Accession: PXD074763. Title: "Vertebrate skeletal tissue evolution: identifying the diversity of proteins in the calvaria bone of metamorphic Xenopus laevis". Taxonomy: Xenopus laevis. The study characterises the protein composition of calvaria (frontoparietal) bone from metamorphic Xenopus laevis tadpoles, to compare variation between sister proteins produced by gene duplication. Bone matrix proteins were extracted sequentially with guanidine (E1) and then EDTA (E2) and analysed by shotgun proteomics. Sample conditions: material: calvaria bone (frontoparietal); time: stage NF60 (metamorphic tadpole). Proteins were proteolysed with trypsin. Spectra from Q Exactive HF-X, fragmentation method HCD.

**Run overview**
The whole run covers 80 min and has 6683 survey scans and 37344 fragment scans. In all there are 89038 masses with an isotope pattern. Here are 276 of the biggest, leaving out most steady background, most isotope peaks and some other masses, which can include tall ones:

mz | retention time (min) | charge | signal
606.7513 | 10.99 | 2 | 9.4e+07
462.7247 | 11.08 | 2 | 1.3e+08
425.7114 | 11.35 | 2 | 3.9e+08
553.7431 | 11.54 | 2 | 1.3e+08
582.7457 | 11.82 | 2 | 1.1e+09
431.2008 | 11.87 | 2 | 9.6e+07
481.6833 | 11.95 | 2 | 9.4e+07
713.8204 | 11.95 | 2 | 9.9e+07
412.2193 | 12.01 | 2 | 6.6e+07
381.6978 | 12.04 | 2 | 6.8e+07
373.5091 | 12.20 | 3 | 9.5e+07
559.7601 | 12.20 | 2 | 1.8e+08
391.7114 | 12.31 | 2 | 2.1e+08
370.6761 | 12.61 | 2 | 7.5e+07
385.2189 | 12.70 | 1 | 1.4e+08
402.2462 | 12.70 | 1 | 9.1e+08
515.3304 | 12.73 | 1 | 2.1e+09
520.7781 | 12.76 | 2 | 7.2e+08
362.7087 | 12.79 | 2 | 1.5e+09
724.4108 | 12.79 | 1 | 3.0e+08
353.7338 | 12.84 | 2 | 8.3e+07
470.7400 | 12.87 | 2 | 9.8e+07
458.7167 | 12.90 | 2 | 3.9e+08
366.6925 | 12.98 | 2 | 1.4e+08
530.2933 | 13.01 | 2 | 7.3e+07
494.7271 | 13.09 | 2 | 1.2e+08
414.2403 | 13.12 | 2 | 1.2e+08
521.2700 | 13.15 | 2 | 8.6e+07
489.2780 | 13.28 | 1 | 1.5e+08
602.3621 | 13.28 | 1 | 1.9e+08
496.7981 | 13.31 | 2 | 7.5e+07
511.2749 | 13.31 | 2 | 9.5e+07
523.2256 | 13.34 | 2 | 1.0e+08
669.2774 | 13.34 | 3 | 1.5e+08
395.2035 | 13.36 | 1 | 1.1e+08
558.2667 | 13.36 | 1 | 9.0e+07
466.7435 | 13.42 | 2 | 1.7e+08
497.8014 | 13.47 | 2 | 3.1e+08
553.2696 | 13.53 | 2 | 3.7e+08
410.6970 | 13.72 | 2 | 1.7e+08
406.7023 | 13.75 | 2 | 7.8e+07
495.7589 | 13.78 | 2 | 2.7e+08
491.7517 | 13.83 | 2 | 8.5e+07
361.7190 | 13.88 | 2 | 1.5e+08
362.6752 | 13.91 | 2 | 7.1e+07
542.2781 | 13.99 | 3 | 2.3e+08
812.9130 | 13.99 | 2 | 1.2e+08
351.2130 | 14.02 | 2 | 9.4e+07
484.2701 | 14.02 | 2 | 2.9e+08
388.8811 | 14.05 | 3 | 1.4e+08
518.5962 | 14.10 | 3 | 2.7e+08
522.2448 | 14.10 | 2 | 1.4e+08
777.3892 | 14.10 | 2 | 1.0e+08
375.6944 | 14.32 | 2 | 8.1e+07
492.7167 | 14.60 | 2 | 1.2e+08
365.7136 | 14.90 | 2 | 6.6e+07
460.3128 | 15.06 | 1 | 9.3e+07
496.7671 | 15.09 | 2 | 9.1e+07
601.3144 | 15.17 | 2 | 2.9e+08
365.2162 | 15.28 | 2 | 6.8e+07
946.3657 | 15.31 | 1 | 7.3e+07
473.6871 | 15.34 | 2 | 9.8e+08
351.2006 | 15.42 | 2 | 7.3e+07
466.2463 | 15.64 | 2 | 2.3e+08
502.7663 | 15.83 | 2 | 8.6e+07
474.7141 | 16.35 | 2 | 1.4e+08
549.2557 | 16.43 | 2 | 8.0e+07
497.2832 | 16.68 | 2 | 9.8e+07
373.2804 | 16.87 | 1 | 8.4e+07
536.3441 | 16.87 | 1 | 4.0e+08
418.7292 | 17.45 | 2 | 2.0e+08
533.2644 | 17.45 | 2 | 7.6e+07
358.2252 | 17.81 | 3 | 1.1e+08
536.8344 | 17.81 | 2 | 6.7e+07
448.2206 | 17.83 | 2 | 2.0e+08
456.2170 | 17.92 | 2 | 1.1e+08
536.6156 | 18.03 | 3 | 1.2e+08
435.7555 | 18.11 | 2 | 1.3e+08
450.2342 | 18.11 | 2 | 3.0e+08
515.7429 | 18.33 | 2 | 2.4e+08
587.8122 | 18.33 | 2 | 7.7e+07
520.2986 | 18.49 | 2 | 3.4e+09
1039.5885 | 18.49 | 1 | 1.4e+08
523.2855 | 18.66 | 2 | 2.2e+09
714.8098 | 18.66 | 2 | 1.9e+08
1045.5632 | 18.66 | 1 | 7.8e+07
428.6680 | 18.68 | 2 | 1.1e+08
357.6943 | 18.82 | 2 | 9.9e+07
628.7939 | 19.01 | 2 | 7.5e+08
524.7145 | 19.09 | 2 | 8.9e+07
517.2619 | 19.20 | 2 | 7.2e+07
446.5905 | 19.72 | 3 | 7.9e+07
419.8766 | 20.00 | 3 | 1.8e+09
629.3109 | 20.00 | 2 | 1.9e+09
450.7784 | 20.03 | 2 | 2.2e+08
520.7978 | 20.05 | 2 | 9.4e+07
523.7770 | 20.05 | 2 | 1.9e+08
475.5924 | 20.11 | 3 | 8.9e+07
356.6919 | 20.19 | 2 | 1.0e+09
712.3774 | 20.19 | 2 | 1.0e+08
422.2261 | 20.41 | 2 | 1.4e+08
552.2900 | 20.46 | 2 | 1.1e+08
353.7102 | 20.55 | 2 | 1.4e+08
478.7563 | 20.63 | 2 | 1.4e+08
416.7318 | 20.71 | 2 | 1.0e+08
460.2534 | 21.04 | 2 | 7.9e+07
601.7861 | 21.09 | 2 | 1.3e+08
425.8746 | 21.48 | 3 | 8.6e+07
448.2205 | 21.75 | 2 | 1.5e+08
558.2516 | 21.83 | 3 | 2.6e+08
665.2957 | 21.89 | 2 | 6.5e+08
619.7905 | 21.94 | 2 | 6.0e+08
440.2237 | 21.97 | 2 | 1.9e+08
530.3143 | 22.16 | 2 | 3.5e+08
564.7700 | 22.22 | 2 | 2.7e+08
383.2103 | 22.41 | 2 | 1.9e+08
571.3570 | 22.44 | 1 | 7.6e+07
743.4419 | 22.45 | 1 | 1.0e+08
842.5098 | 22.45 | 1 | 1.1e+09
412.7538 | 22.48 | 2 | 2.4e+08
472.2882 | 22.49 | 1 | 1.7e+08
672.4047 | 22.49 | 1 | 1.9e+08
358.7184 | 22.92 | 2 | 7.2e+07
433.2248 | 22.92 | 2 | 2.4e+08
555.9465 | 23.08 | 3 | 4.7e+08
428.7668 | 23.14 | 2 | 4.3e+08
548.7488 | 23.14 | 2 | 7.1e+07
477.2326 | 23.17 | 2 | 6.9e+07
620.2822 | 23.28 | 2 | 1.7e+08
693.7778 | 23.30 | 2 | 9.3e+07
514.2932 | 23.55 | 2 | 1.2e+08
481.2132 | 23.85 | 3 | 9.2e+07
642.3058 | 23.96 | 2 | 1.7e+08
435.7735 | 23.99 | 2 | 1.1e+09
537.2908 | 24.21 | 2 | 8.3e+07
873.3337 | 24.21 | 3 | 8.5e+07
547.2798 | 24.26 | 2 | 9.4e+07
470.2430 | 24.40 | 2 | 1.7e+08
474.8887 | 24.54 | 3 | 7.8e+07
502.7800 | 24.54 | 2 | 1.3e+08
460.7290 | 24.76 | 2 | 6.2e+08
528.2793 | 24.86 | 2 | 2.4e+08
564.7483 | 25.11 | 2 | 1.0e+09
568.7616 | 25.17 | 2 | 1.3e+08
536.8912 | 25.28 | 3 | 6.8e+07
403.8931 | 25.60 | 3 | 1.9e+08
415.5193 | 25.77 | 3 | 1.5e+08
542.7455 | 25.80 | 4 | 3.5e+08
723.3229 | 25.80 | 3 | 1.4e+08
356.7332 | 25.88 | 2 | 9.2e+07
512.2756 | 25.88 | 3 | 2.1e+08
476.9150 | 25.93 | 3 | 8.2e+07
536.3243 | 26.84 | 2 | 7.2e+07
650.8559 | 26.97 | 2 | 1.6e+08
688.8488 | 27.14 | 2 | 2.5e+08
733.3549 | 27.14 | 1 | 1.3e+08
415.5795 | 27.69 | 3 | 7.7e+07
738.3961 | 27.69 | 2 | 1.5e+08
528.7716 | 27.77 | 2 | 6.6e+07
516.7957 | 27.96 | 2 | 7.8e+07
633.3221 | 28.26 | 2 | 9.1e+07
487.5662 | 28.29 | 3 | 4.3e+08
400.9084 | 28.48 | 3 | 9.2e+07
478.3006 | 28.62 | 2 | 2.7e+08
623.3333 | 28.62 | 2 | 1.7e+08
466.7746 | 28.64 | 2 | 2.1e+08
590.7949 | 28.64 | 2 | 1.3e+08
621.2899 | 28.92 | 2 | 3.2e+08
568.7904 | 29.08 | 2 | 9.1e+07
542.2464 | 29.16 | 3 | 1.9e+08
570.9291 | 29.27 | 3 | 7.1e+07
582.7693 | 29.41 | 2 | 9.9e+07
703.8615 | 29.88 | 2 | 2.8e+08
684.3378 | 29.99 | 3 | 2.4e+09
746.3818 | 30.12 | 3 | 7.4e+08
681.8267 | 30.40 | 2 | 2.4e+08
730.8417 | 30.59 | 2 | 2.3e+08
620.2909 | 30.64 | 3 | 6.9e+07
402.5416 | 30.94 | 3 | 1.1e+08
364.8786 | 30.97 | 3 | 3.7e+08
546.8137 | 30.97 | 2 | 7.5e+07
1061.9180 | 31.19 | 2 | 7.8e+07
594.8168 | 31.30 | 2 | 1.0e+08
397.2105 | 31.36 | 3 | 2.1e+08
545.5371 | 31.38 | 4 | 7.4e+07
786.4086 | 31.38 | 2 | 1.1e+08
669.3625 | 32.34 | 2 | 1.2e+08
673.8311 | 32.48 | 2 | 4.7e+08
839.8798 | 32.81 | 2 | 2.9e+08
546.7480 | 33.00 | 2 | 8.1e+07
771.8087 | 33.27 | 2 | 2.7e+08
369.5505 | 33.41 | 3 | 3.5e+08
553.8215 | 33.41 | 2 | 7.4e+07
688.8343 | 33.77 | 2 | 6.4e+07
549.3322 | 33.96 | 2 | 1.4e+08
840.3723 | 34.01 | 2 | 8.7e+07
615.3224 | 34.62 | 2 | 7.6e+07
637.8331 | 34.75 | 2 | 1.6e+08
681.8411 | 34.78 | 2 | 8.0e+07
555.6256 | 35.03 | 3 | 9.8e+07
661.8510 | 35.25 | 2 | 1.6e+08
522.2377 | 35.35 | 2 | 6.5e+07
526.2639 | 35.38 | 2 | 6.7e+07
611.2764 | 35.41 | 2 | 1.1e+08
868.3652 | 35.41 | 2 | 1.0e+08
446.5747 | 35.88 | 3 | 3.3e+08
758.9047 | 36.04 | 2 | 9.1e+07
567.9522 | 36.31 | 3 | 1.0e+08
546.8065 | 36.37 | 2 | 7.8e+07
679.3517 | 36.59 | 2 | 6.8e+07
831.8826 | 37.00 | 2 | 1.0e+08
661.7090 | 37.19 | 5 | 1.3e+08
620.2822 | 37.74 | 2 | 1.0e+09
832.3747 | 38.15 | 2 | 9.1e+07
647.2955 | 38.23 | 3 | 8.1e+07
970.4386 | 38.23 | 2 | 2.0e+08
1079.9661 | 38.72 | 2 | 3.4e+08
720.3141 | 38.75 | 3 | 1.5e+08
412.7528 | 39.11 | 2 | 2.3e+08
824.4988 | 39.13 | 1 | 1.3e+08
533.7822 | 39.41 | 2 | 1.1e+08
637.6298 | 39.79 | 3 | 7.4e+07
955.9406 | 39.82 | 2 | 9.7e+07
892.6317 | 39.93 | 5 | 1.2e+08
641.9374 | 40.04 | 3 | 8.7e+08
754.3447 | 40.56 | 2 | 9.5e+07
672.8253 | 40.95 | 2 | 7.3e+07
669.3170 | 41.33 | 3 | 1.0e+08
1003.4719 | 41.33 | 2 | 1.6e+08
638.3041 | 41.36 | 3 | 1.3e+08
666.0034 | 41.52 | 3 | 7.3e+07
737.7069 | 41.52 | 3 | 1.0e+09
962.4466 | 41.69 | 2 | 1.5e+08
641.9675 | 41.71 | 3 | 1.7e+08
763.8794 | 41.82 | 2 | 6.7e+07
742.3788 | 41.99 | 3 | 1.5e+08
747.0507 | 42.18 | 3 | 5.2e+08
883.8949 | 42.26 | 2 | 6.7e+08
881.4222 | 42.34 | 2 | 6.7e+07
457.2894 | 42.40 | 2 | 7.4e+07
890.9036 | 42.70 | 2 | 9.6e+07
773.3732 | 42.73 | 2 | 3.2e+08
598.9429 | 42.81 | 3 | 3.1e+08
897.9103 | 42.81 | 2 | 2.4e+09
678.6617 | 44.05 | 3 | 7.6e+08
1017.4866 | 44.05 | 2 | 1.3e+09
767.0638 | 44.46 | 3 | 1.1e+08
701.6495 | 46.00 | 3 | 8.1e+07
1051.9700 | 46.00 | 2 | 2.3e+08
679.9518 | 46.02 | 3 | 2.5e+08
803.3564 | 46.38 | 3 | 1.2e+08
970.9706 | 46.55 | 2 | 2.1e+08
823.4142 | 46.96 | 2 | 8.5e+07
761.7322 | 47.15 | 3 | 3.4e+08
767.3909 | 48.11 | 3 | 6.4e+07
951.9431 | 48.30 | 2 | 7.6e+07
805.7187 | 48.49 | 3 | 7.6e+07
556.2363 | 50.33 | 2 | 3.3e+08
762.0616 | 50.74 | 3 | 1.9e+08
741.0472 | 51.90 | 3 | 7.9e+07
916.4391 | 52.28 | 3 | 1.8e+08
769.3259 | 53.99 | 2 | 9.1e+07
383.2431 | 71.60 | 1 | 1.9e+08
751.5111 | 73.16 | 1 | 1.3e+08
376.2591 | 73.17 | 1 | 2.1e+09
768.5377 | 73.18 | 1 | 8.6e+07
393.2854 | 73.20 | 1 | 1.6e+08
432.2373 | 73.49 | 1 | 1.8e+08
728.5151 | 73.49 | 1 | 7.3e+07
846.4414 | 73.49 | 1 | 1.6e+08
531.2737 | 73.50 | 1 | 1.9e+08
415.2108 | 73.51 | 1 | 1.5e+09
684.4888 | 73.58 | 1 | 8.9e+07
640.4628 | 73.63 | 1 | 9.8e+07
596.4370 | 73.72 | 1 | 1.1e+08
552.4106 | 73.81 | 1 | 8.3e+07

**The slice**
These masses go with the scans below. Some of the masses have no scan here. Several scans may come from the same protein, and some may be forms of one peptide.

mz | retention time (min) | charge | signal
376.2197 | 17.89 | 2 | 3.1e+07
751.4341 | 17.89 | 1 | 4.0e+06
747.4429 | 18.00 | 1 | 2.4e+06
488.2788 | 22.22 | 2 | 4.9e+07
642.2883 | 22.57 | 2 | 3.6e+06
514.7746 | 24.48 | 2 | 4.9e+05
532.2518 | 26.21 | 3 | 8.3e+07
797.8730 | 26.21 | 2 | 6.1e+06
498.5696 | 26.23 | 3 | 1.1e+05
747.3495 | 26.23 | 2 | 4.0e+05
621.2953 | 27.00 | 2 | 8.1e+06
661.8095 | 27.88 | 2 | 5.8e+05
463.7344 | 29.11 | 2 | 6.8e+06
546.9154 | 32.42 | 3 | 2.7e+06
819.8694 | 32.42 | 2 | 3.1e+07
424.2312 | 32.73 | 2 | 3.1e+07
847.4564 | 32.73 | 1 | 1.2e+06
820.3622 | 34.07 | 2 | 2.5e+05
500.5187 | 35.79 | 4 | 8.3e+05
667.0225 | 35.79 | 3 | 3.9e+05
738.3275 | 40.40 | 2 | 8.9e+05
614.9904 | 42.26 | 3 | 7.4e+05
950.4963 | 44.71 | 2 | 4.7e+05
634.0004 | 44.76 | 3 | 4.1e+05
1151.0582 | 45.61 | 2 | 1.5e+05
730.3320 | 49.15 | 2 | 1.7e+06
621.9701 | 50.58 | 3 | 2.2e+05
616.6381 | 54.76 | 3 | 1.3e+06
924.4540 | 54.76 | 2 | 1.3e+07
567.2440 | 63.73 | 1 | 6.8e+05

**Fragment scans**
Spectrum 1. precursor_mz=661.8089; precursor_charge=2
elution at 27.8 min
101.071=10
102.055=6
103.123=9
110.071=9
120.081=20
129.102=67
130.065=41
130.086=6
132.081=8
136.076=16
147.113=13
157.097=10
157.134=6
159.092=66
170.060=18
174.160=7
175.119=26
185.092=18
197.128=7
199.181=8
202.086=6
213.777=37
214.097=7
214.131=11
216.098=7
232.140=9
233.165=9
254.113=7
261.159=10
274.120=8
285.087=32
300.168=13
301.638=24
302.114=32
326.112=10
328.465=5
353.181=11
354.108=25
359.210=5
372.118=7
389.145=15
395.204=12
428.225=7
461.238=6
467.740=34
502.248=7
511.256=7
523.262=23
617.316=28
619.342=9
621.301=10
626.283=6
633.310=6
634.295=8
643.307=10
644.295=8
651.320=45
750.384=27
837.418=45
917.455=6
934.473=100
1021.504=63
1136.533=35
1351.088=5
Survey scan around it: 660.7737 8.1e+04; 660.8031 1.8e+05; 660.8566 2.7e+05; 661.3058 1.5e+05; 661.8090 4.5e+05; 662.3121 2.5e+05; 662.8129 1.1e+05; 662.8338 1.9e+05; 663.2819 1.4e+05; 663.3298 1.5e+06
Explained peaks:
y1 175.119
y2 232.140
y3 395.204
y4 523.262
y5 651.320
y6 750.384
y7 837.418
y8 934.473
y8++ 467.740
y9 1021.504
y9++ 511.256
y10 1136.533
b2 302.114
b3 389.145
y2-H2O 214.131
y5-NH3 634.295
y8-NH3 917.455
y9-H2O++ 502.248
a2 274.120
SP-CO internal 157.097
SP internal 185.092
immonium Q 101.071
immonium Y 136.076
immonium W 159.092
Ranking:
* WDSPSVQQYGR, probability 0.99
Protein: Prothrombin (f2.S, Q6DFJ5)

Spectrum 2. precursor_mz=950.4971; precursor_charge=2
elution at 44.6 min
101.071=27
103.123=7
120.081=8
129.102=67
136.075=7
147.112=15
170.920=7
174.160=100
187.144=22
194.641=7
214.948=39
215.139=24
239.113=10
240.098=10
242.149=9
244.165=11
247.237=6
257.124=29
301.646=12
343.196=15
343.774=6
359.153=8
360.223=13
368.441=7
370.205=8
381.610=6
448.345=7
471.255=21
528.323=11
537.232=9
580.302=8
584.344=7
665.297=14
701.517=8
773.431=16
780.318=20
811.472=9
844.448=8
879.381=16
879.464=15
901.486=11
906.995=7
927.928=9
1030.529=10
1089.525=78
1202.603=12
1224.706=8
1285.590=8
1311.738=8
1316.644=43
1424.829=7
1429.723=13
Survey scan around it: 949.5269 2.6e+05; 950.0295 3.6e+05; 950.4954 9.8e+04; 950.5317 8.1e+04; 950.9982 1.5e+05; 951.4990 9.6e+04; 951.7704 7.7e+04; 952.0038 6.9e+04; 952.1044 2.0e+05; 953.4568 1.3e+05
Explained peaks:
y1 147.112
y4 537.232
y5 665.297
y6 780.318
y7 879.381
y9 1089.525
y10 1202.603
y11 1316.644
y12 1429.723
b2 215.139
b3 343.196
b4 471.255
b5 584.344
b7 811.472
y1-H2O 129.102
a2 187.144
QET internal 359.153
LQQ internal 370.205
immonium Q 101.071
Ranking:
* TLQQINLPIVDQETC(+57.02)K, probability 0.99
Protein: Prothrombin (f2.S, Q6DFJ5)

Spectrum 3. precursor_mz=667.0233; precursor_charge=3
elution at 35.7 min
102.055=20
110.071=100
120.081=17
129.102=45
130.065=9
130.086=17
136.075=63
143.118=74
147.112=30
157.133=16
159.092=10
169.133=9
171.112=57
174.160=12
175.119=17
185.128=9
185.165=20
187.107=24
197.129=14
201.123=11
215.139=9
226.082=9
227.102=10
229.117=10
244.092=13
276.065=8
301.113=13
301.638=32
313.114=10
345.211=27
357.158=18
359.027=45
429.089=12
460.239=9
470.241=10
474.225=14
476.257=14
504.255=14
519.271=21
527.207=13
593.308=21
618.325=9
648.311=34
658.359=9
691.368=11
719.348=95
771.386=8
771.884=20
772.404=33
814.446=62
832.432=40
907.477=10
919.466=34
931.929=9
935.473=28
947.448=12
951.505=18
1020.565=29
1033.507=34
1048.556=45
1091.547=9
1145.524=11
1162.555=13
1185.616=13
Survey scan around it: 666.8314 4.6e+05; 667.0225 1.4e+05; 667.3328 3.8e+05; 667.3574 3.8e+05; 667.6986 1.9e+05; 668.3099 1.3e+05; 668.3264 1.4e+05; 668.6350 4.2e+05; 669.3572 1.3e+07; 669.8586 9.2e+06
Explained peaks:
y1 147.112
y3 345.211
y5 618.325
y7 814.446
y8 951.505
y8++ 476.257
b6 658.359
b7 772.404
b8 935.473
b9 1048.556
b10 1185.616
b10++ 593.308
b12++ 691.368
b13++ 771.386
y1-H2O 129.102
y1-NH3 130.086
a8 907.477
a9 1020.565
PVC(+57.02) internal 357.158
PVC(+57.02)L internal 470.241
immonium H 110.071
immonium F 120.081
immonium Y 136.075
Ranking:
* RPVAFSNYIHPVC(+57.02)LPTK, probability 0.99
Protein: Prothrombin (f2.S, Q6DFJ5)
Apparently also in the isolation window: GLENSLAEC(+57.02)ALR (2+, m/z 666.83): b2 171.112, y1 175.119, y4 519.271, y5 648.311, y6 719.348, y7 832.432, y8 919.466, y9 1033.507, y10 1162.555

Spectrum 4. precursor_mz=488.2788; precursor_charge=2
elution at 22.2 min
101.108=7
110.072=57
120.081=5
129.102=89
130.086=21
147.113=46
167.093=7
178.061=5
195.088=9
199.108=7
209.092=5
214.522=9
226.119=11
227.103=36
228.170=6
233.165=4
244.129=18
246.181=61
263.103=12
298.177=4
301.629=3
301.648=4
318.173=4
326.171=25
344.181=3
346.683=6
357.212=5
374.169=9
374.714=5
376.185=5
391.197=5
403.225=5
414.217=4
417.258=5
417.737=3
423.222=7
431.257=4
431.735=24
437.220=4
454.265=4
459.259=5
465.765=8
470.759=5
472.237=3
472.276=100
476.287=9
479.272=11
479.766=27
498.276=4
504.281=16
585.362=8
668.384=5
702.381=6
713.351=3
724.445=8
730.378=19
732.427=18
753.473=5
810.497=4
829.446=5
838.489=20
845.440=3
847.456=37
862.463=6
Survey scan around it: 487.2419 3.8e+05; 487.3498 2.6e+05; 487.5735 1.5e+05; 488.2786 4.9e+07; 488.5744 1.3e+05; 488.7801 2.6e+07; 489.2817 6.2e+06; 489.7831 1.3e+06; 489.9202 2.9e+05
Explained peaks:
y1 147.113
y2 246.181
y4 472.276
y5 585.362
y6 732.427
y7 847.456
b2 244.129
b3 391.197
b4 504.281
b6 730.378
b7 829.446
y1-H2O 129.102
y1-NH3 130.086
y2-H2O 228.170
y3-H2O 357.212
y4-H2O 454.265
b2-H2O 226.119
b2-NH3 227.103
b3-NH3 374.169
b6-NH3 713.351
a1 101.108
a4 476.287
a6 702.381
precursor-H2O++ 479.272
precursor-NH3++ 479.766
DF internal 263.103
PEV internal 326.171
DFI internal 376.185
immonium F 120.081
Ranking:
* KDFIPEVK, probability 0.99
Protein: Prothrombin (f2.S, Q6DFJ5)

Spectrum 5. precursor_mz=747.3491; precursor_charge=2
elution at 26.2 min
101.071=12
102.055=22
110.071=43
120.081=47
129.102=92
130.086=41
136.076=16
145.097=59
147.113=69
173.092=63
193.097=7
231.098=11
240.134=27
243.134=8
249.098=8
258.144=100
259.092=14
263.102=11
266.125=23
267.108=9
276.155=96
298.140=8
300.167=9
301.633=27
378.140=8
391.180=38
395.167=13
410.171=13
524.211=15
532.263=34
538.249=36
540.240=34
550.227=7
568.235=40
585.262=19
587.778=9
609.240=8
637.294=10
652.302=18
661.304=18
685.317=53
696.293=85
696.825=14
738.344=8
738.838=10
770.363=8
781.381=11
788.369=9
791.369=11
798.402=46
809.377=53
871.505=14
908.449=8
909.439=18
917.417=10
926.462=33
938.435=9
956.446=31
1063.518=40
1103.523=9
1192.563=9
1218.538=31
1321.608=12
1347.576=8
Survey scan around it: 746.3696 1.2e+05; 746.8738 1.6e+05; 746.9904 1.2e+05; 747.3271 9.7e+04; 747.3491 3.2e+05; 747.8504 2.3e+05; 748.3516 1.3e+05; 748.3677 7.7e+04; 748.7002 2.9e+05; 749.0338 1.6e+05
Explained peaks:
y1 147.113
y2 276.155
y3 391.180
y4 538.249
y5 685.317
y6 798.402
y7 926.462
y8 1063.518
y8++ 532.263
y9 1192.563
y10 1321.608
y10++ 661.304
y11++ 696.825
b2 173.092
b5 568.235
b6 696.293
b7 809.377
b8 956.446
b9 1103.523
b10 1218.538
b11 1347.576
y1-H2O 129.102
y1-NH3 130.086
y2-H2O 258.144
y6-NH3 781.381
y7-H2O 908.449
y7-NH3 909.439
y9-H2O++ 587.778
y10-H2O++ 652.302
b5-H2O 550.227
b7-H2O 791.369
b8-H2O 938.435
a2 145.097
a5 540.240
precursor-H2O++ 738.344
precursor-NH3++ 738.838
EE-CO internal 231.098
EH-H2O internal 249.098
EE internal 259.092
FD internal 263.102
HQ internal 266.125
EH internal 267.108
EHQ internal 395.167
FFD internal 410.171
EEHQ internal 524.211
immonium Q 101.071
immonium E 102.055
immonium H 110.071
immonium F 120.081
Ranking:
* TAEEHQIFFDEK, probability 0.99
Protein: Prothrombin (f2.S, Q6DFJ5)

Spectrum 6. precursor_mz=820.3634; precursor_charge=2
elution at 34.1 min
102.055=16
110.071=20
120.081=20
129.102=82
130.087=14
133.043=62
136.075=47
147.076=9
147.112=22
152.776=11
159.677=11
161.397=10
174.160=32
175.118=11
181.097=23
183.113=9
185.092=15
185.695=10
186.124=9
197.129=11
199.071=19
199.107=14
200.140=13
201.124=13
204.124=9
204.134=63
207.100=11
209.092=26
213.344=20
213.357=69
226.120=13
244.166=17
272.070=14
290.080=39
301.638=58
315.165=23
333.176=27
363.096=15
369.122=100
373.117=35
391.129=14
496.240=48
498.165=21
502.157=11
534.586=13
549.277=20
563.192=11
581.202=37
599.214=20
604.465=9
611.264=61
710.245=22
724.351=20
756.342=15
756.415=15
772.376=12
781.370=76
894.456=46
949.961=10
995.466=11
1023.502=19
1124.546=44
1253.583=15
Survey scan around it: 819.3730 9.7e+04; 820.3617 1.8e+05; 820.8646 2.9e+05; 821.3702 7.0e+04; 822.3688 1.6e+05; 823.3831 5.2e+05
Explained peaks:
y1 147.112
y2 204.134
y3 333.176
y4 496.240
y5 611.264
y6 724.351
y7 781.370
y8 894.456
y9 1023.502
y10 1124.546
y11 1253.583
y1-H2O 129.102
y1-NH3 130.087
y2-H2O 186.124
y3-H2O 315.165
b2-H2O 209.092
b3-H2O 369.122
b4-H2O 498.165
b5-H2O 599.214
a1 102.055
a2 199.107
C(+57.02)E-H2O internal 272.070
C(+57.02)E internal 290.080
C(+57.02)ET-H2O internal 373.117
C(+57.02)ET internal 391.129
immonium C(cam) 133.043
immonium Y 136.075
Ranking:
* EPC(+57.02)ETELGLN(+0.98)YEGK, probability 0.99
Protein: Prothrombin (f2.S, Q6DFJ5)

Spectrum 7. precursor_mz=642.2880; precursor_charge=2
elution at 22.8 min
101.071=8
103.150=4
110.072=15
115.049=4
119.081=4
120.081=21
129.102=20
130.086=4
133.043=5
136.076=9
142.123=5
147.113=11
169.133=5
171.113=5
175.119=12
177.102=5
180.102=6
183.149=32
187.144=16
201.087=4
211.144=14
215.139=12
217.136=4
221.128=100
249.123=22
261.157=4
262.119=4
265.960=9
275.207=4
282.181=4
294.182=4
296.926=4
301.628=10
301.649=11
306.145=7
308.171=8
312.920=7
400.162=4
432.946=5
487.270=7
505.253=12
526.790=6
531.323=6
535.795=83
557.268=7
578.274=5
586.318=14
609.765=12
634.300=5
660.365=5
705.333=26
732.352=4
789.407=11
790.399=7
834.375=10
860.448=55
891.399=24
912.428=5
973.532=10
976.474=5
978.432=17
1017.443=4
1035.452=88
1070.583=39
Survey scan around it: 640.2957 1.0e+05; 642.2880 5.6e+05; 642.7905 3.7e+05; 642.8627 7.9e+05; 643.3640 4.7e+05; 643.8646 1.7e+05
Explained peaks:
y1 175.119
y4 505.253
y5 634.300
y6 705.333
y7 834.375
y8 891.399
y9 978.432
y10 1035.452
b2 249.123
b3 306.145
y10-H2O 1017.443
a2 221.128
immonium F 120.081
immonium C(cam) 133.043
Ranking:
* TFGSGEAEC(+57.02)GLR, probability 0.99
Protein: Prothrombin (f2.S, Q6DFJ5)

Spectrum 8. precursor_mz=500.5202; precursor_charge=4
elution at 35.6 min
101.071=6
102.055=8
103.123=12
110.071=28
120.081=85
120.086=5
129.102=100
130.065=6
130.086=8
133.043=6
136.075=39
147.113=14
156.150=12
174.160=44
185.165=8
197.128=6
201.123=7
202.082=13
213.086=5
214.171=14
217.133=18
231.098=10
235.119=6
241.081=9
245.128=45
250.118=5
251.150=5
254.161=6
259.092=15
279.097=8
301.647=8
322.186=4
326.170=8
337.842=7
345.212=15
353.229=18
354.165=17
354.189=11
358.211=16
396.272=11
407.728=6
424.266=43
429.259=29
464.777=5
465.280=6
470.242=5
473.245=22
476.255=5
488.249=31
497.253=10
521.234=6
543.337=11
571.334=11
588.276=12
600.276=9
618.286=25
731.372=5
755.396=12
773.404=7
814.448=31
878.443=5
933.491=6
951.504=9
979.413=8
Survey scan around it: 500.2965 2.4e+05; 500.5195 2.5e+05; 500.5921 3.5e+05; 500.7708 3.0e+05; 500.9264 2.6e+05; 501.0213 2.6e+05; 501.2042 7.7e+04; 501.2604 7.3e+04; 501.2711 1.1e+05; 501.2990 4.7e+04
The same neutral mass as scan 3, in a different charge state and at about the same time. Shared peaks include scan 3's y1, y3, y7, y8 and y8++.
Explained peaks:
y1 147.113
y3 345.212
y7 814.448
y7++ 407.728
y8 951.504
y8++ 476.255
b2 254.161
b3 353.229
b4 424.266
b5 571.334
y1-H2O 129.102
y1-NH3 130.086
y8-H2O 933.491
a4 396.272
a5 543.337
PVC(+57.02)L internal 470.242
immonium H 110.071
immonium F 120.081
immonium C(cam) 133.043
immonium Y 136.075
Ranking:
* RPVAFSNYIHPVC(+57.02)LPTK, probability 0.99
Protein: Prothrombin (f2.S, Q6DFJ5)

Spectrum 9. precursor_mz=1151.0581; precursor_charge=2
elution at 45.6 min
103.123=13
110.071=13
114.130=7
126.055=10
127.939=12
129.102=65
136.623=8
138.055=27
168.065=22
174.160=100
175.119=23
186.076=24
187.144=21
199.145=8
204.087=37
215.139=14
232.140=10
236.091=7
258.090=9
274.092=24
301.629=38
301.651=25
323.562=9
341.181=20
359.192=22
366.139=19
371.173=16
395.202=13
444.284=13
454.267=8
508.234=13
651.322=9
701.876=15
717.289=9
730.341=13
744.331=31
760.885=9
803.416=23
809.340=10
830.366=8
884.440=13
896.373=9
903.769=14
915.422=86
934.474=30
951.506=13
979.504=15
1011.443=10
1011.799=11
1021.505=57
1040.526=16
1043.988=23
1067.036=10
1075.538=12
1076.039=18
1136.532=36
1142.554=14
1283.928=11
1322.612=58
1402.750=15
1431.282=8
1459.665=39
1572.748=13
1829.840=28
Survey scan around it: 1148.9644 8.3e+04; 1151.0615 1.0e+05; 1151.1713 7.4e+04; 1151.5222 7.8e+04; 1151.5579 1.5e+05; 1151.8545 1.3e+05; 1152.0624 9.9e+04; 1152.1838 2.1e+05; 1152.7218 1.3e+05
Against scan 1, this peptide measures about 978.50 Da heavier. Recurring here: that scan's y1, y2, y3, y5, y8, y9 and y10.
Explained peaks:
y1 175.119
y2 232.140
y3 395.202
y5 651.322
y8 934.474
y9 1021.505
y10 1136.532
y11 1322.612
y12 1459.665
y12++ 730.341
y13 1572.748
y15 1829.840
y15++ 915.422
y18++ 1043.988
b2 215.139
b4 359.192
b9 979.504
b4-H2O 341.181
b5-H2O 454.267
a2 187.144
a9 951.506
PC(+57.02) internal 258.090
LPC(+57.02) internal 371.173
PC(+57.02)LH internal 508.234
PC(+57.02)LHWD internal 809.340
immonium H 110.071
Ranking:
* TISGLPC(+57.02)LHWDSPSVQQYGR, probability 0.99
Protein: Prothrombin (f2.S, Q6DFJ5)

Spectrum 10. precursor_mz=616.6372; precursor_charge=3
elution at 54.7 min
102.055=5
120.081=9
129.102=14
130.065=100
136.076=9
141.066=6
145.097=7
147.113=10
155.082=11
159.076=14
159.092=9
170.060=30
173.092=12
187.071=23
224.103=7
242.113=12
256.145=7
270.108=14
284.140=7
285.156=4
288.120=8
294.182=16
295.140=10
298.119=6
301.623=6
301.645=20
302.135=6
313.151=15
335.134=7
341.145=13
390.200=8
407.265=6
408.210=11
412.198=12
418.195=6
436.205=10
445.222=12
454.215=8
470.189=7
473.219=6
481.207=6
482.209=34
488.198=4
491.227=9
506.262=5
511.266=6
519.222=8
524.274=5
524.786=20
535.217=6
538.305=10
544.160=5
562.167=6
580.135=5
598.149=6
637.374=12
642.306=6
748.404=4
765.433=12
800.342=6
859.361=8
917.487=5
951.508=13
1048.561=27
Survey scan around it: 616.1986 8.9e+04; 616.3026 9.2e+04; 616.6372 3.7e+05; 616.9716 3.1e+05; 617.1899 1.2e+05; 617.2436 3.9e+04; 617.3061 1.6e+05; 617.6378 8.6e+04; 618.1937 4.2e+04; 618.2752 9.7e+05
Explained peaks:
y1 147.113
y2 294.182
y3 407.265
y4 538.305
y5 637.374
y6 765.433
y7 951.508
y8 1048.561
y8++ 524.786
b2 187.071
b3 288.120
b5 488.198
b9 800.342
y1-H2O 129.102
y6-NH3 748.404
b3-H2O 270.108
b4-H2O 341.145
b5-H2O 470.189
a2 159.076
PGS-H2O internal 224.103
PGS internal 242.113
ETA internal 302.135
PGSA internal 313.151
PWQ internal 412.198
PWQV internal 511.266
PWQVM internal 642.306
immonium E 102.055
immonium F 120.081
immonium W 159.092
Ranking:
* GETAEPGSAPWQVMLFK, probability 0.99
Protein: Prothrombin (f2.S, Q6DFJ5)

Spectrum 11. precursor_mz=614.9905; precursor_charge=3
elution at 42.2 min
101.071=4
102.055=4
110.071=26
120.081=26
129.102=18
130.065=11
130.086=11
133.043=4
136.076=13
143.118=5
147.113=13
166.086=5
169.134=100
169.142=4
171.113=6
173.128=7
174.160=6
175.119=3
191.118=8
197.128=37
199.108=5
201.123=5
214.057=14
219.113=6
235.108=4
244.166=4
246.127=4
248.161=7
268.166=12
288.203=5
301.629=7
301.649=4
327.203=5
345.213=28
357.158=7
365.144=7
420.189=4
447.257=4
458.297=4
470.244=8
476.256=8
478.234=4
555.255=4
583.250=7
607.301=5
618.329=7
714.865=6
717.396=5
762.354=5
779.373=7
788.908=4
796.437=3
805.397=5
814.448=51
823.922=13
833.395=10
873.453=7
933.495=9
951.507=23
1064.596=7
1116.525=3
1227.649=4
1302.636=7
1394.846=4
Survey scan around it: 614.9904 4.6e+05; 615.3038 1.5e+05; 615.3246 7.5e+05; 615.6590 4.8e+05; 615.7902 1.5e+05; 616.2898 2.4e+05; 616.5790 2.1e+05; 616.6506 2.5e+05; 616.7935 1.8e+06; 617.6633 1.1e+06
Compared with scan 3, the neutral mass is about 156.10 Da lighter. The peaks in common include scan 3's y1, y3, y5, y7, y8 and y8++. Moved by the same mass: that scan's b8 to 779.373 (b7 here).
Explained peaks:
y1 147.113
y2 248.161
y3 345.213
y4 458.297
y5 618.329
y6 717.396
y7 814.448
y8 951.507
y8++ 476.256
y9 1064.596
y10 1227.649
y12++ 714.865
y14++ 823.922
y15++ 873.453
b2 197.128
b3 268.166
b7 779.373
y1-H2O 129.102
y1-NH3 130.086
y3-H2O 327.203
y7-H2O 796.437
y8-H2O 933.495
a2 169.134
VA-CO internal 143.118
VA internal 171.113
AF-CO internal 191.118
PT internal 199.108
AF internal 219.113
FS internal 235.108
PVC(+57.02) internal 357.158
SNY internal 365.144
AFSN internal 420.189
PVC(+57.02)L internal 470.244
immonium H 110.071
immonium F 120.081
immonium C(cam) 133.043
immonium Y 136.076
Ranking:
* PVAFSNYIHPVC(+57.02)LPTK, probability 0.99
Protein: Prothrombin (f2.S, Q6DFJ5)

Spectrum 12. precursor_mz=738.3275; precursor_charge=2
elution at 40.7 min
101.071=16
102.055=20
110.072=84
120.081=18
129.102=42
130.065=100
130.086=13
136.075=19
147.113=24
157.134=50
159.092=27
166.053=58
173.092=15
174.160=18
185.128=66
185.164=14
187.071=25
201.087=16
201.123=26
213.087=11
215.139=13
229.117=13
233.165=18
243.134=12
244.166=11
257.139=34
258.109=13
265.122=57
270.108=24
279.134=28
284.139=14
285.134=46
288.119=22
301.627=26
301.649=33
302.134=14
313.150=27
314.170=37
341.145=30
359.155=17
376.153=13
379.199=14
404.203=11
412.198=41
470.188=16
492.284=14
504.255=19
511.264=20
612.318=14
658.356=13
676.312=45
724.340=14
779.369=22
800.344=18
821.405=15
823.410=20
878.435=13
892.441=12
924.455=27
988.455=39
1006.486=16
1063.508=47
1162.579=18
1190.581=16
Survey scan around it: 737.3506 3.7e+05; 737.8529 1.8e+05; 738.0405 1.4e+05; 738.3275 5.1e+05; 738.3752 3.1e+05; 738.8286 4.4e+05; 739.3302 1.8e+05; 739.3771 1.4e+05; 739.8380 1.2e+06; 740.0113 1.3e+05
Compared with scan 10, the neutral mass is about 372.25 Da lighter. Shared peaks include that scan's b2, b3 and b9. Shifted by that mass: that scan's y4 to 166.053 (y1 here), y5 to 265.122 (y2 here), y8 to 676.312 (y5 here).
Explained peaks:
y1 166.053
y2 265.122
y5 676.312
y9 988.455
b2 187.071
b3 288.119
b4 359.155
b9 800.344
y2-CH4SO 201.123
y3-NH3 376.153
y5-CH4SO 612.318
y9-CH4SO 924.455
b3-H2O 270.108
b4-H2O 341.145
b5-H2O 470.188
ETA internal 302.134
PGSA internal 313.150
PWQ internal 412.198
PWQV internal 511.264
immonium Q 101.071
immonium E 102.055
immonium W 159.092
Ranking:
* GETAEPGSAPWQVM(+15.99), probability 0.99
Protein: Prothrombin (f2.S, Q6DFJ5)

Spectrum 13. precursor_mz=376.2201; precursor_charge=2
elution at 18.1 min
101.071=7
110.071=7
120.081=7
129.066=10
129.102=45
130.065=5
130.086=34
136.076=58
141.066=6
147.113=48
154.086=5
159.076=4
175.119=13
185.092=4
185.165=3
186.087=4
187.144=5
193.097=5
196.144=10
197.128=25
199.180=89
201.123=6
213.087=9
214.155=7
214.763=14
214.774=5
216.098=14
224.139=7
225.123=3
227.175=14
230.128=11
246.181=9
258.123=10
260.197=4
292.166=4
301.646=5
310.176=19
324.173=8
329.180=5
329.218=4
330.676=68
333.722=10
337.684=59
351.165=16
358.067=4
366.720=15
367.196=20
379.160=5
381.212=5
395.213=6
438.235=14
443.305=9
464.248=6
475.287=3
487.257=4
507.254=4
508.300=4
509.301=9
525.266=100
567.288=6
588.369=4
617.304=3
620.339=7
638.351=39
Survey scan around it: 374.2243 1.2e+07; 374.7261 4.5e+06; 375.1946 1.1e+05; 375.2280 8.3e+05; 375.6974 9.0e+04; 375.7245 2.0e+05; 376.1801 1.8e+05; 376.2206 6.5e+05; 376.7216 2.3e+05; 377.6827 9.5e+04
Explained peaks:
y1 147.113
y2 310.176
y3 367.196
y4 438.235
y5 525.266
y6 638.351
b2 227.175
y1-H2O 129.102
y1-NH3 130.086
y2-H2O 292.166
y5-H2O 507.254
y6-H2O 620.339
a2 199.180
AG-CO internal 101.071
AG internal 129.066
SA-H2O internal 141.066
SA internal 159.076
LS internal 201.123
SAG internal 216.098
LSAG internal 329.180
SAGY internal 379.160
immonium Y 136.076
Ranking:
* LLSAGYK, probability 0.99
Protein: Prothrombin (f2.S, Q6DFJ5)

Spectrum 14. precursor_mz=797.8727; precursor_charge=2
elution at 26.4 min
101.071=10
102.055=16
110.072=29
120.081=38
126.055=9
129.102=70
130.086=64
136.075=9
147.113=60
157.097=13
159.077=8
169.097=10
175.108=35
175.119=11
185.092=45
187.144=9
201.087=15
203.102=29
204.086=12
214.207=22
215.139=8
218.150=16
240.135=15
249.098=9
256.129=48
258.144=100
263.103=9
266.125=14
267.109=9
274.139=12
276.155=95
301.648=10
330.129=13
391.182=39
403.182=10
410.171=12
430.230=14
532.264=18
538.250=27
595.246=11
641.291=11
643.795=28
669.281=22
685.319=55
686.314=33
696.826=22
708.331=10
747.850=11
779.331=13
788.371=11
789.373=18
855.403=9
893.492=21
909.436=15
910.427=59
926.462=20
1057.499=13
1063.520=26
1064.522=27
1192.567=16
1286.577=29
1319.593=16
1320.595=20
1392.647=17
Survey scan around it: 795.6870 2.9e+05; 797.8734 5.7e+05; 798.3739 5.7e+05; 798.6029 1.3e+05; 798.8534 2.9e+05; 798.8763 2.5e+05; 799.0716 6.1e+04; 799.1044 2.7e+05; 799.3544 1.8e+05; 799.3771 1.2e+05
Compared with scan 5, this peptide measures about 101.05 Da heavier. The two peak together, so the shorter may have broken off the longer in the ion source. The peaks in common include that scan's y3, y4, y5, y7, y8, y8++, y9 and y11++. Moved by the same mass: that scan's b2 to 274.139 (b3 here), b5 to 669.281 (b6 here), b7 to 910.427 (b8 here), b8 to 1057.499 (b9 here), b10 to 1319.593 (b11 here).
Explained peaks:
y1 147.113
y2 276.155
y3 391.182
y4 538.250
y5 685.319
y7 926.462
y8 1063.520
y8++ 532.264
y9 1192.567
y11 1392.647
y11++ 696.826
b2 203.102
b3 274.139
b4 403.182
b6 669.281
b8 910.427
b9 1057.499
b11 1319.593
y1-H2O 129.102
y1-NH3 130.086
y2-H2O 258.144
y7-NH3 909.436
b2-H2O 185.092
b3-H2O 256.129
b7-H2O 779.331
a2 175.108
a6 641.291
AE internal 201.087
EH-H2O internal 249.098
FD internal 263.103
HQ internal 266.125
EH internal 267.109
AEE internal 330.129
FFD internal 410.171
immonium Q 101.071
immonium E 102.055
immonium H 110.072
immonium F 120.081
y8 M+1 1064.522
b11 M+1 1320.595
Ranking:
* TTAEEHQIFFDEK, probability 0.99
Protein: Prothrombin (f2.S, Q6DFJ5)

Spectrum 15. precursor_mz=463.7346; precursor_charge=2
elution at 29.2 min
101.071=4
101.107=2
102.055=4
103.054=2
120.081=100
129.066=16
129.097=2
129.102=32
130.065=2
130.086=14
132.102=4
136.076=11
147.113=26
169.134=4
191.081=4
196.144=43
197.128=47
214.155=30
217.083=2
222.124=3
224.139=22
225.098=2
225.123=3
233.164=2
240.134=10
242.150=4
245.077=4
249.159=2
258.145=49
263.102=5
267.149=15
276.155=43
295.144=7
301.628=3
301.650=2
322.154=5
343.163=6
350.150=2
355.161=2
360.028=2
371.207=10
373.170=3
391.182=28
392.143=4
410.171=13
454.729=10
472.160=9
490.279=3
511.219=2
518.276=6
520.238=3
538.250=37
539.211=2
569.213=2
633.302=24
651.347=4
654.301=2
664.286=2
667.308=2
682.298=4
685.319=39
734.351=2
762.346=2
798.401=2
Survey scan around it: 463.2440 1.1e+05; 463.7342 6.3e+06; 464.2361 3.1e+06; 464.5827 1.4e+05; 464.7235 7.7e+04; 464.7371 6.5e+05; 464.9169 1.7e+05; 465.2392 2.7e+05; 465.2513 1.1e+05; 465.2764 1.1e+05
Compared with scan 5, this peptide measures about 567.23 Da lighter. Shared peaks include scan 5's y1, y2, y3, y4, y5 and y6. Shifted by that mass: scan 5's b7 to 242.150 (b2 here).
Explained peaks:
y1 147.113
y2 276.155
y3 391.182
y4 538.250
y5 685.319
y5++ 343.163
y6 798.401
b2 242.150
y1-H2O 129.102
y1-NH3 130.086
y2-H2O 258.145
y3-H2O 373.170
y4-H2O 520.238
y5-H2O 667.308
b2-H2O 224.139
b2-NH3 225.123
b3-H2O 371.207
b4-H2O 518.276
b5-H2O 633.302
b6-H2O 762.346
a1 101.071
a2 214.155
precursor-H2O++ 454.729
DE-CO internal 217.083
DE internal 245.077
FD internal 263.102
FF-CO internal 267.149
FF internal 295.144
FDE internal 392.143
FFD internal 410.171
FFDE internal 539.211
immonium K 101.107
immonium E 102.055
immonium F 120.081
Ranking:
* QIFFDEK, probability 0.99
Protein: Prothrombin (f2.S, Q6DFJ5)

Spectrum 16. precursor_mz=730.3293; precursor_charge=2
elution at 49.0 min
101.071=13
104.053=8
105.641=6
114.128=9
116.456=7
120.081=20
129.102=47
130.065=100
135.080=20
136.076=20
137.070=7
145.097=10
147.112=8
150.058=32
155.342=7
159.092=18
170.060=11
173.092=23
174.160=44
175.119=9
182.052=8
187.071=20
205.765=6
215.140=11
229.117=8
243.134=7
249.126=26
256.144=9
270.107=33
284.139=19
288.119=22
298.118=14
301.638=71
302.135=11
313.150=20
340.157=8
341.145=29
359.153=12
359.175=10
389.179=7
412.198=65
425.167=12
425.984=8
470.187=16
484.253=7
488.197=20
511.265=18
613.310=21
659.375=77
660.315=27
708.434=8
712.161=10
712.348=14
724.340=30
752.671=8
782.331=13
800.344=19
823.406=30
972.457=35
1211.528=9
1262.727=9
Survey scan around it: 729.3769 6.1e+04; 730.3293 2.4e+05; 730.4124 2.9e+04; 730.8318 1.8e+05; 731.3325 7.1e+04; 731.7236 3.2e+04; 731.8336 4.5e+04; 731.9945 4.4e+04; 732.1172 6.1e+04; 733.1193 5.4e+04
Compared with scan 12, the neutral mass is about 16.00 Da lighter. Recurring here: scan 12's b2, b3, b4 and b9. Moved by the same mass: scan 12's y1 to 150.058, y2 to 249.126, y5 to 660.315, y9 to 972.457.
Explained peaks:
y1 150.058
y2 249.126
y5 660.315
y9 972.457
b2 187.071
b3 288.119
b4 359.153
b5 488.197
b9 800.344
b12 1211.528
y3-H2O 359.175
b3-H2O 270.107
b4-H2O 341.145
b5-H2O 470.187
b9-H2O 782.331
ETA internal 302.135
PGSA internal 313.150
PWQ internal 412.198
PWQV internal 511.265
immonium Q 101.071
immonium M 104.053
immonium W 159.092
Ranking:
* GETAEPGSAPWQVM, probability 0.99
Protein: Prothrombin (f2.S, Q6DFJ5)

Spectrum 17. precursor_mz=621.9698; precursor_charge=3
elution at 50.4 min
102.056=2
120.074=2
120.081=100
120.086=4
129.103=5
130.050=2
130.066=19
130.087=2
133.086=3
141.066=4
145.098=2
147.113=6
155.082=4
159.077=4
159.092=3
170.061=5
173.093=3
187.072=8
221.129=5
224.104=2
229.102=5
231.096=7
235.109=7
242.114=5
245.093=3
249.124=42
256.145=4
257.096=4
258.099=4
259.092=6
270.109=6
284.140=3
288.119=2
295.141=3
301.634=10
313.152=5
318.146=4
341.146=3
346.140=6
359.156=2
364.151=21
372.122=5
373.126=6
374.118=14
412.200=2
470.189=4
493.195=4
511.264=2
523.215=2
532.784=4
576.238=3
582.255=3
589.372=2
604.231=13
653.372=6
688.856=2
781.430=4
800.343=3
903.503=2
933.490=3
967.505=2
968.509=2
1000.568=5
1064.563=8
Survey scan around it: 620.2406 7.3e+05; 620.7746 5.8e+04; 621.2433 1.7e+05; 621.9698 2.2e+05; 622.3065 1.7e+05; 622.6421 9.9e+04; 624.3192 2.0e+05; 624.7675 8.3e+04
Against scan 10, the neutral mass is about 16.00 Da heavier. Recurring here: scan 10's b2, b3, b9 and y1. Moved by the same mass, divided by the ion's charge: that scan's y5 to 653.372, y6 to 781.430, y7 to 967.505, y8 to 1064.563, y8++ to 532.784.
Explained peaks:
y1 147.113
y5 653.372
y6 781.430
y7 967.505
y8 1064.563
y8++ 532.784
y12++ 688.856
b2 187.072
b3 288.119
b4 359.156
b9 800.343
y1-H2O 129.103
y1-NH3 130.087
y5-CH4SO 589.372
y8-CH4SO 1000.568
b3-H2O 270.109
b4-H2O 341.146
b5-H2O 470.189
a2 159.077
PGS-H2O internal 224.104
PGS internal 242.114
PGSA internal 313.152
PWQ internal 412.200
PWQV internal 511.264
immonium E 102.056
immonium F 120.081
immonium W 159.092
y7 M+1 968.509
Ranking:
* GETAEPGSAPWQVM(+15.99)LFK, probability 0.99
Protein: Prothrombin (f2.S, Q6DFJ5)

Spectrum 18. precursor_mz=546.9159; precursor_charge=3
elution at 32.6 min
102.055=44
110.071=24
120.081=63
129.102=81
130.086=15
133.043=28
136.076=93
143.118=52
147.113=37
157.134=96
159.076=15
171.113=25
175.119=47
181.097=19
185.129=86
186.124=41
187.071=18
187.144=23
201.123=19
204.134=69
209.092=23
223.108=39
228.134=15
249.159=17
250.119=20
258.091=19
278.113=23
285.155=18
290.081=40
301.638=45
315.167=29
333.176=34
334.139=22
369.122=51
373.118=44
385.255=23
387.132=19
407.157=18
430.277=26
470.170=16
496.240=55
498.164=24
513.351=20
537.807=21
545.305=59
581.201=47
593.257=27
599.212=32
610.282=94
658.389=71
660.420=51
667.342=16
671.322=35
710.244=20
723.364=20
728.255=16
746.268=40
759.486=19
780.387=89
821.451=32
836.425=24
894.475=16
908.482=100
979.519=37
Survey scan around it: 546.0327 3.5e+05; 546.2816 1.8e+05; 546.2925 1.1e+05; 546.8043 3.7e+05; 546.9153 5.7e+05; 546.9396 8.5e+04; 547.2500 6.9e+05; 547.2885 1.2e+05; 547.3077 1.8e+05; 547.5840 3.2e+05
Relative to scan 6, the neutral mass is about 0.99 Da lighter. The peaks in common include scan 6's y1, y2, y3 and y4. Shifted by that mass: scan 6's y5 to 610.282, y6 to 723.364, y7 to 780.387.
Explained peaks:
y1 147.113
y2 204.134
y3 333.176
y4 496.240
y5 610.282
y6 723.364
y7 780.387
b3 387.132
b6 746.268
y1-H2O 129.102
y1-NH3 130.086
y2-H2O 186.124
y3-H2O 315.167
y5-NH3 593.257
b2-H2O 209.092
b3-H2O 369.122
b4-H2O 498.164
b5-H2O 599.212
b6-H2O 728.255
a1 102.055
GLN internal 285.155
NYE internal 407.157
immonium C(cam) 133.043
immonium Y 136.076
Ranking:
* EPC(+57.02)ETELGLNYEGK, probability 0.99
Protein: Prothrombin (f2.S, Q6DFJ5)

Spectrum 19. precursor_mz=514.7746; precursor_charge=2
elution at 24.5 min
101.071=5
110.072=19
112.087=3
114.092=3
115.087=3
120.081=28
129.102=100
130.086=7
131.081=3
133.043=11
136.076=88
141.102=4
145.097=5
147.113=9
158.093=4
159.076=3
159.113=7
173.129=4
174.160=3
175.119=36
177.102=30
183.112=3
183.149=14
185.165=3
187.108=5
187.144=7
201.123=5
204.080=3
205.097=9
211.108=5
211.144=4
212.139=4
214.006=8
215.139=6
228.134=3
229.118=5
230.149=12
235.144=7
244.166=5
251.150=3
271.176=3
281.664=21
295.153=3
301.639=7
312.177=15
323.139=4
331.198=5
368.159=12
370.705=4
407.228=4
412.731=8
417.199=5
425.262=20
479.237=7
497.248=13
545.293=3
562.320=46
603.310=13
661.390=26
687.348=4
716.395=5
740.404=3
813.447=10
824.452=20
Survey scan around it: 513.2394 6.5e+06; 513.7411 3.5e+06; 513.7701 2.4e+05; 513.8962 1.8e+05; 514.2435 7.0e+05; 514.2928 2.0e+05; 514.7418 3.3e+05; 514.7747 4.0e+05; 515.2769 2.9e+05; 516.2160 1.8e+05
Explained peaks:
y1 175.119
y2 312.177
y3 425.262
y4 562.320
y4++ 281.664
y5 661.390
y5++ 331.198
y6 824.452
y6++ 412.731
b2 205.097
b3 368.159
y1-NH3 158.093
y2-NH3 295.153
y4-NH3 545.293
a2 177.102
HL internal 251.150
immonium H 110.072
immonium R-NH3 112.087
immonium F 120.081
immonium Y 136.076
Ranking:
* GFYVHLHR, probability 0.99
Protein: Prothrombin (f2.S, Q6DFJ5)

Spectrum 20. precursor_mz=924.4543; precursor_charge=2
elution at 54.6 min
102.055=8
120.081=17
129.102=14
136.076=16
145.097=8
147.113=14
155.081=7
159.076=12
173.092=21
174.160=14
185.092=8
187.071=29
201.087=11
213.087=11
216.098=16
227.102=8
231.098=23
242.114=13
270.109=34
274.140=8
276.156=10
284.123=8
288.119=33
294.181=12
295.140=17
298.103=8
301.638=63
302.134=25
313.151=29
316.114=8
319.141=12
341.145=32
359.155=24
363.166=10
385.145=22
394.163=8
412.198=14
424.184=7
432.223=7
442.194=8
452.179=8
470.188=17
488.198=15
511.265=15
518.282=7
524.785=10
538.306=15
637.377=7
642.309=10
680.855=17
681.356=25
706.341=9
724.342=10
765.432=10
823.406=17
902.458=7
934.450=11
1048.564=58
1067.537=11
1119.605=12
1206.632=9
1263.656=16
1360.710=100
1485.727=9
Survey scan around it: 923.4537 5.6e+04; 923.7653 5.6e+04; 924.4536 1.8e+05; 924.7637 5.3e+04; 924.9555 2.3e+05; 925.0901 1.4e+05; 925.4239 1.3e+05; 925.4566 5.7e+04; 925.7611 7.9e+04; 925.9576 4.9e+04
The same neutral mass as scan 10, at another charge and at about the same time. Recurring here: scan 10's b5, y1, y2, y4, y5, y6, y8 and y8++.
Explained peaks:
y1 147.113
y2 294.181
y4 538.306
y5 637.377
y6 765.432
y8 1048.564
y8++ 524.785
y9 1119.605
y10 1206.632
y11 1263.656
y12 1360.710
y12++ 680.855
b2 187.071
b3 288.119
b4 359.155
b5 488.198
y1-H2O 129.102
b3-H2O 270.109
b4-H2O 341.145
b5-H2O 470.188
a2 159.076
TA-CO internal 145.097
PG internal 155.081
TA internal 173.092
AE internal 201.087
ET-H2O internal 213.087
GSA internal 216.098
EP internal 227.102
ET internal 231.098
PGS internal 242.114
EPG internal 284.123
ETA internal 302.134
PGSA internal 313.151
PWQ internal 412.198
PWQV internal 511.265
PWQVM internal 642.309
immonium E 102.055
immonium F 120.081
y12++ M+1 681.356
Ranking:
* GETAEPGSAPWQVMLFK, probability 0.99
Protein: Prothrombin (f2.S, Q6DFJ5)

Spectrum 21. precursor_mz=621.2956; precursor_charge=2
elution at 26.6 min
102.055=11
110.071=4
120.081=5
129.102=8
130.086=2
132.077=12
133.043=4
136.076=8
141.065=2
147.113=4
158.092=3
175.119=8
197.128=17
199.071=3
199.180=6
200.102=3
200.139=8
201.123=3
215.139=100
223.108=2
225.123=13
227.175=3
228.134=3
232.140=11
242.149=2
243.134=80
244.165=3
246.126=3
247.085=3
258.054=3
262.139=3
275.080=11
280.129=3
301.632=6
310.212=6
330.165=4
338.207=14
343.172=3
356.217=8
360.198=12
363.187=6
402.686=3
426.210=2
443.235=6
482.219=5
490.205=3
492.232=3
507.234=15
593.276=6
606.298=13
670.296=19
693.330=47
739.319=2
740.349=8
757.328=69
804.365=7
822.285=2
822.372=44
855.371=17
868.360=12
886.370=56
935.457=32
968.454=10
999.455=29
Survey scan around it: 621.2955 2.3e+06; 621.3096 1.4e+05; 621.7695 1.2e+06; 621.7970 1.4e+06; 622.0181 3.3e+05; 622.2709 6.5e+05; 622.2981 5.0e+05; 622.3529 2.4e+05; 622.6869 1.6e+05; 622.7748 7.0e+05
Explained peaks:
y1 175.119
y2 232.140
y3 360.198
y4 507.234
y5 670.296
y6 757.328
y7 886.370
y8 999.455
b2 243.134
b3 356.217
y1-NH3 158.092
y3-NH3 343.172
y4-CH4SO 443.235
y4-NH3 490.205
y5-CH4SO 606.298
y6-CH4SO 693.330
y6-H2O 739.319
y7-CH4SO 822.372
y7-H2O 868.360
y8-CH4SO 935.457
b2-H2O 225.123
b3-H2O 338.207
a1 102.055
a2 215.139
LL-CO internal 199.180
LL internal 227.175
LES internal 330.165
immonium Y 136.076
Ranking:
* ELLESYM(+15.99)QGR, probability 0.99
Protein: Prothrombin (f2.S, Q6DFJ5)

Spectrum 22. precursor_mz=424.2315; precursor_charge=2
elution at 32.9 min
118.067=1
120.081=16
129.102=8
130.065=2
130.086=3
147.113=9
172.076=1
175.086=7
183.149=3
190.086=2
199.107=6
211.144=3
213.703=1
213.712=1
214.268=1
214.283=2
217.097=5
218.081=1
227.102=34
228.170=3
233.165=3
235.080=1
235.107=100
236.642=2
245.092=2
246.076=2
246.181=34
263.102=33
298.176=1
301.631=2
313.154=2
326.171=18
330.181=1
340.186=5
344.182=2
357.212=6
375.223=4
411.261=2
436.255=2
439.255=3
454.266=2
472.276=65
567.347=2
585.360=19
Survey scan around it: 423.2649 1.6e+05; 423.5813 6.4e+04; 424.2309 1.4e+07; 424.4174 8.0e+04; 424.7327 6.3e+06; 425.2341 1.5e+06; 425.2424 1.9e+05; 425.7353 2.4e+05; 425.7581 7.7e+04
Compared with scan 4, the neutral mass is about 128.09 Da lighter. Recurring here: scan 4's y1, y2, y4 and y5. Shifted by that mass: that scan's b3 to 263.102 (b2 here).
Explained peaks:
y1 147.113
y2 246.181
y3 375.223
y4 472.276
y4++ 236.642
y5 585.360
b2 263.102
y1-H2O 129.102
y1-NH3 130.086
y2-H2O 228.170
y3-H2O 357.212
y4-H2O 454.266
y5-H2O 567.347
b2-H2O 245.092
a2 235.107
IP-CO internal 183.149
PE-CO internal 199.107
IP internal 211.144
PE internal 227.102
PEV internal 326.171
IPE internal 340.186
IPEV internal 439.255
immonium F 120.081
Ranking:
* DFIPEVK, probability 0.99
Protein: Prothrombin (f2.S, Q6DFJ5)

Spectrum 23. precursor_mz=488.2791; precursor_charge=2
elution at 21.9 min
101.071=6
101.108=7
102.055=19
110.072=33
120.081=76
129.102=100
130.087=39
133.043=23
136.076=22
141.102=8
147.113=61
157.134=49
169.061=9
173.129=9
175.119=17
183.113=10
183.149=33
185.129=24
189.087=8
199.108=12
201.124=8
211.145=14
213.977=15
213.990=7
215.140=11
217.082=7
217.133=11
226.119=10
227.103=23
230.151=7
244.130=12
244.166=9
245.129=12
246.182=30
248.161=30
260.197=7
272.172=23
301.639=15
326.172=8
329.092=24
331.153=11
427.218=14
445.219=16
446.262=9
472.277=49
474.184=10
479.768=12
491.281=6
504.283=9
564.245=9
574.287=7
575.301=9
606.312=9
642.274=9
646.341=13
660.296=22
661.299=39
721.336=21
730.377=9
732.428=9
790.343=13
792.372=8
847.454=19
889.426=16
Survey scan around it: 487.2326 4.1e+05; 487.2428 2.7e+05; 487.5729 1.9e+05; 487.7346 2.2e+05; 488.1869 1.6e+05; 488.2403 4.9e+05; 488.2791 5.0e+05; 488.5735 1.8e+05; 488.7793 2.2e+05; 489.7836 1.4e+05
The same precursor as scan 4 and at about the same time. Recurring here: that scan's b2, b4, b6, y1, y2, y4, y6 and y7.
Explained peaks:
y1 147.113
y2 246.182
y4 472.277
y6 732.428
y7 847.454
b2 244.130
b4 504.283
b6 730.377
y1-H2O 129.102
y1-NH3 130.087
b2-H2O 226.119
b2-NH3 227.103
a1 101.108
precursor-NH3++ 479.768
PEV internal 326.172
immonium E 102.055
immonium F 120.081
Ranking:
* KDFIPEVK, probability 0.99
Protein: Prothrombin (f2.S, Q6DFJ5)

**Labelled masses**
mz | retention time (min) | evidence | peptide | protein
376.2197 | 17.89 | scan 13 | LLSAGYK | f2.S
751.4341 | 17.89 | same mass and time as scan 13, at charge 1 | LLSAGYK | f2.S
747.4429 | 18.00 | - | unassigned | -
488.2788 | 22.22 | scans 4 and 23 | KDFIPEVK | f2.S
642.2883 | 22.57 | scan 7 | TFGSGEAEC(+57.02)GLR | f2.S
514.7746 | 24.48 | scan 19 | GFYVHLHR | f2.S
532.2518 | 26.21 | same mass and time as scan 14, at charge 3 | TTAEEHQIFFDEK | f2.S
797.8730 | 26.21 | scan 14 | TTAEEHQIFFDEK | f2.S
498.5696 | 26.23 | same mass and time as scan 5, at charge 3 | TAEEHQIFFDEK | f2.S
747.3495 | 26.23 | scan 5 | TAEEHQIFFDEK | f2.S
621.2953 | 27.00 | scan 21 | ELLESYM(+15.99)QGR | f2.S
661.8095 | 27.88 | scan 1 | WDSPSVQQYGR | f2.S
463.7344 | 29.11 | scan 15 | QIFFDEK | f2.S
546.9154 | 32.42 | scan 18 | EPC(+57.02)ETELGLNYEGK | f2.S
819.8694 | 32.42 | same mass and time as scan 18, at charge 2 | EPC(+57.02)ETELGLNYEGK | f2.S
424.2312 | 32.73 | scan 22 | DFIPEVK | f2.S
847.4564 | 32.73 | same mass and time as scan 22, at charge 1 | DFIPEVK | f2.S
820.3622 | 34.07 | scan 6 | EPC(+57.02)ETELGLN(+0.98)YEGK | f2.S
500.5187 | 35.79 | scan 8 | RPVAFSNYIHPVC(+57.02)LPTK | f2.S
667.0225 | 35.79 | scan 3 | RPVAFSNYIHPVC(+57.02)LPTK | f2.S
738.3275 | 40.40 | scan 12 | GETAEPGSAPWQVM(+15.99) | f2.S
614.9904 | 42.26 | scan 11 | PVAFSNYIHPVC(+57.02)LPTK | f2.S
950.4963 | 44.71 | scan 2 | TLQQINLPIVDQETC(+57.02)K | f2.S
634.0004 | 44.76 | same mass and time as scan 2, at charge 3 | TLQQINLPIVDQETC(+57.02)K | f2.S
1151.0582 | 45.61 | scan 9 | TISGLPC(+57.02)LHWDSPSVQQYGR | f2.S
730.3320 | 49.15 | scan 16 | GETAEPGSAPWQVM | f2.S
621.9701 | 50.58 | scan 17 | GETAEPGSAPWQVM(+15.99)LFK | f2.S
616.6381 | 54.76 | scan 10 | GETAEPGSAPWQVMLFK | f2.S
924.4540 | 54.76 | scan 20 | GETAEPGSAPWQVMLFK | f2.S
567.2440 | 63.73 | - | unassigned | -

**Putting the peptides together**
- Scans 1, 2, 3, 4, 5, 6, 7, 8, 9, 10, 11, 12, 13, 14, 15, 16, 17, 18, 19, 20, 21, 22 and 23: 17 peptides of Prothrombin (f2.S, Q6DFJ5). These scans cover residues 205-218, 222-249, 300-324, 339-348, 352-368, 455-471, 477-483, 506-521 and 585-592 of its 607 residues.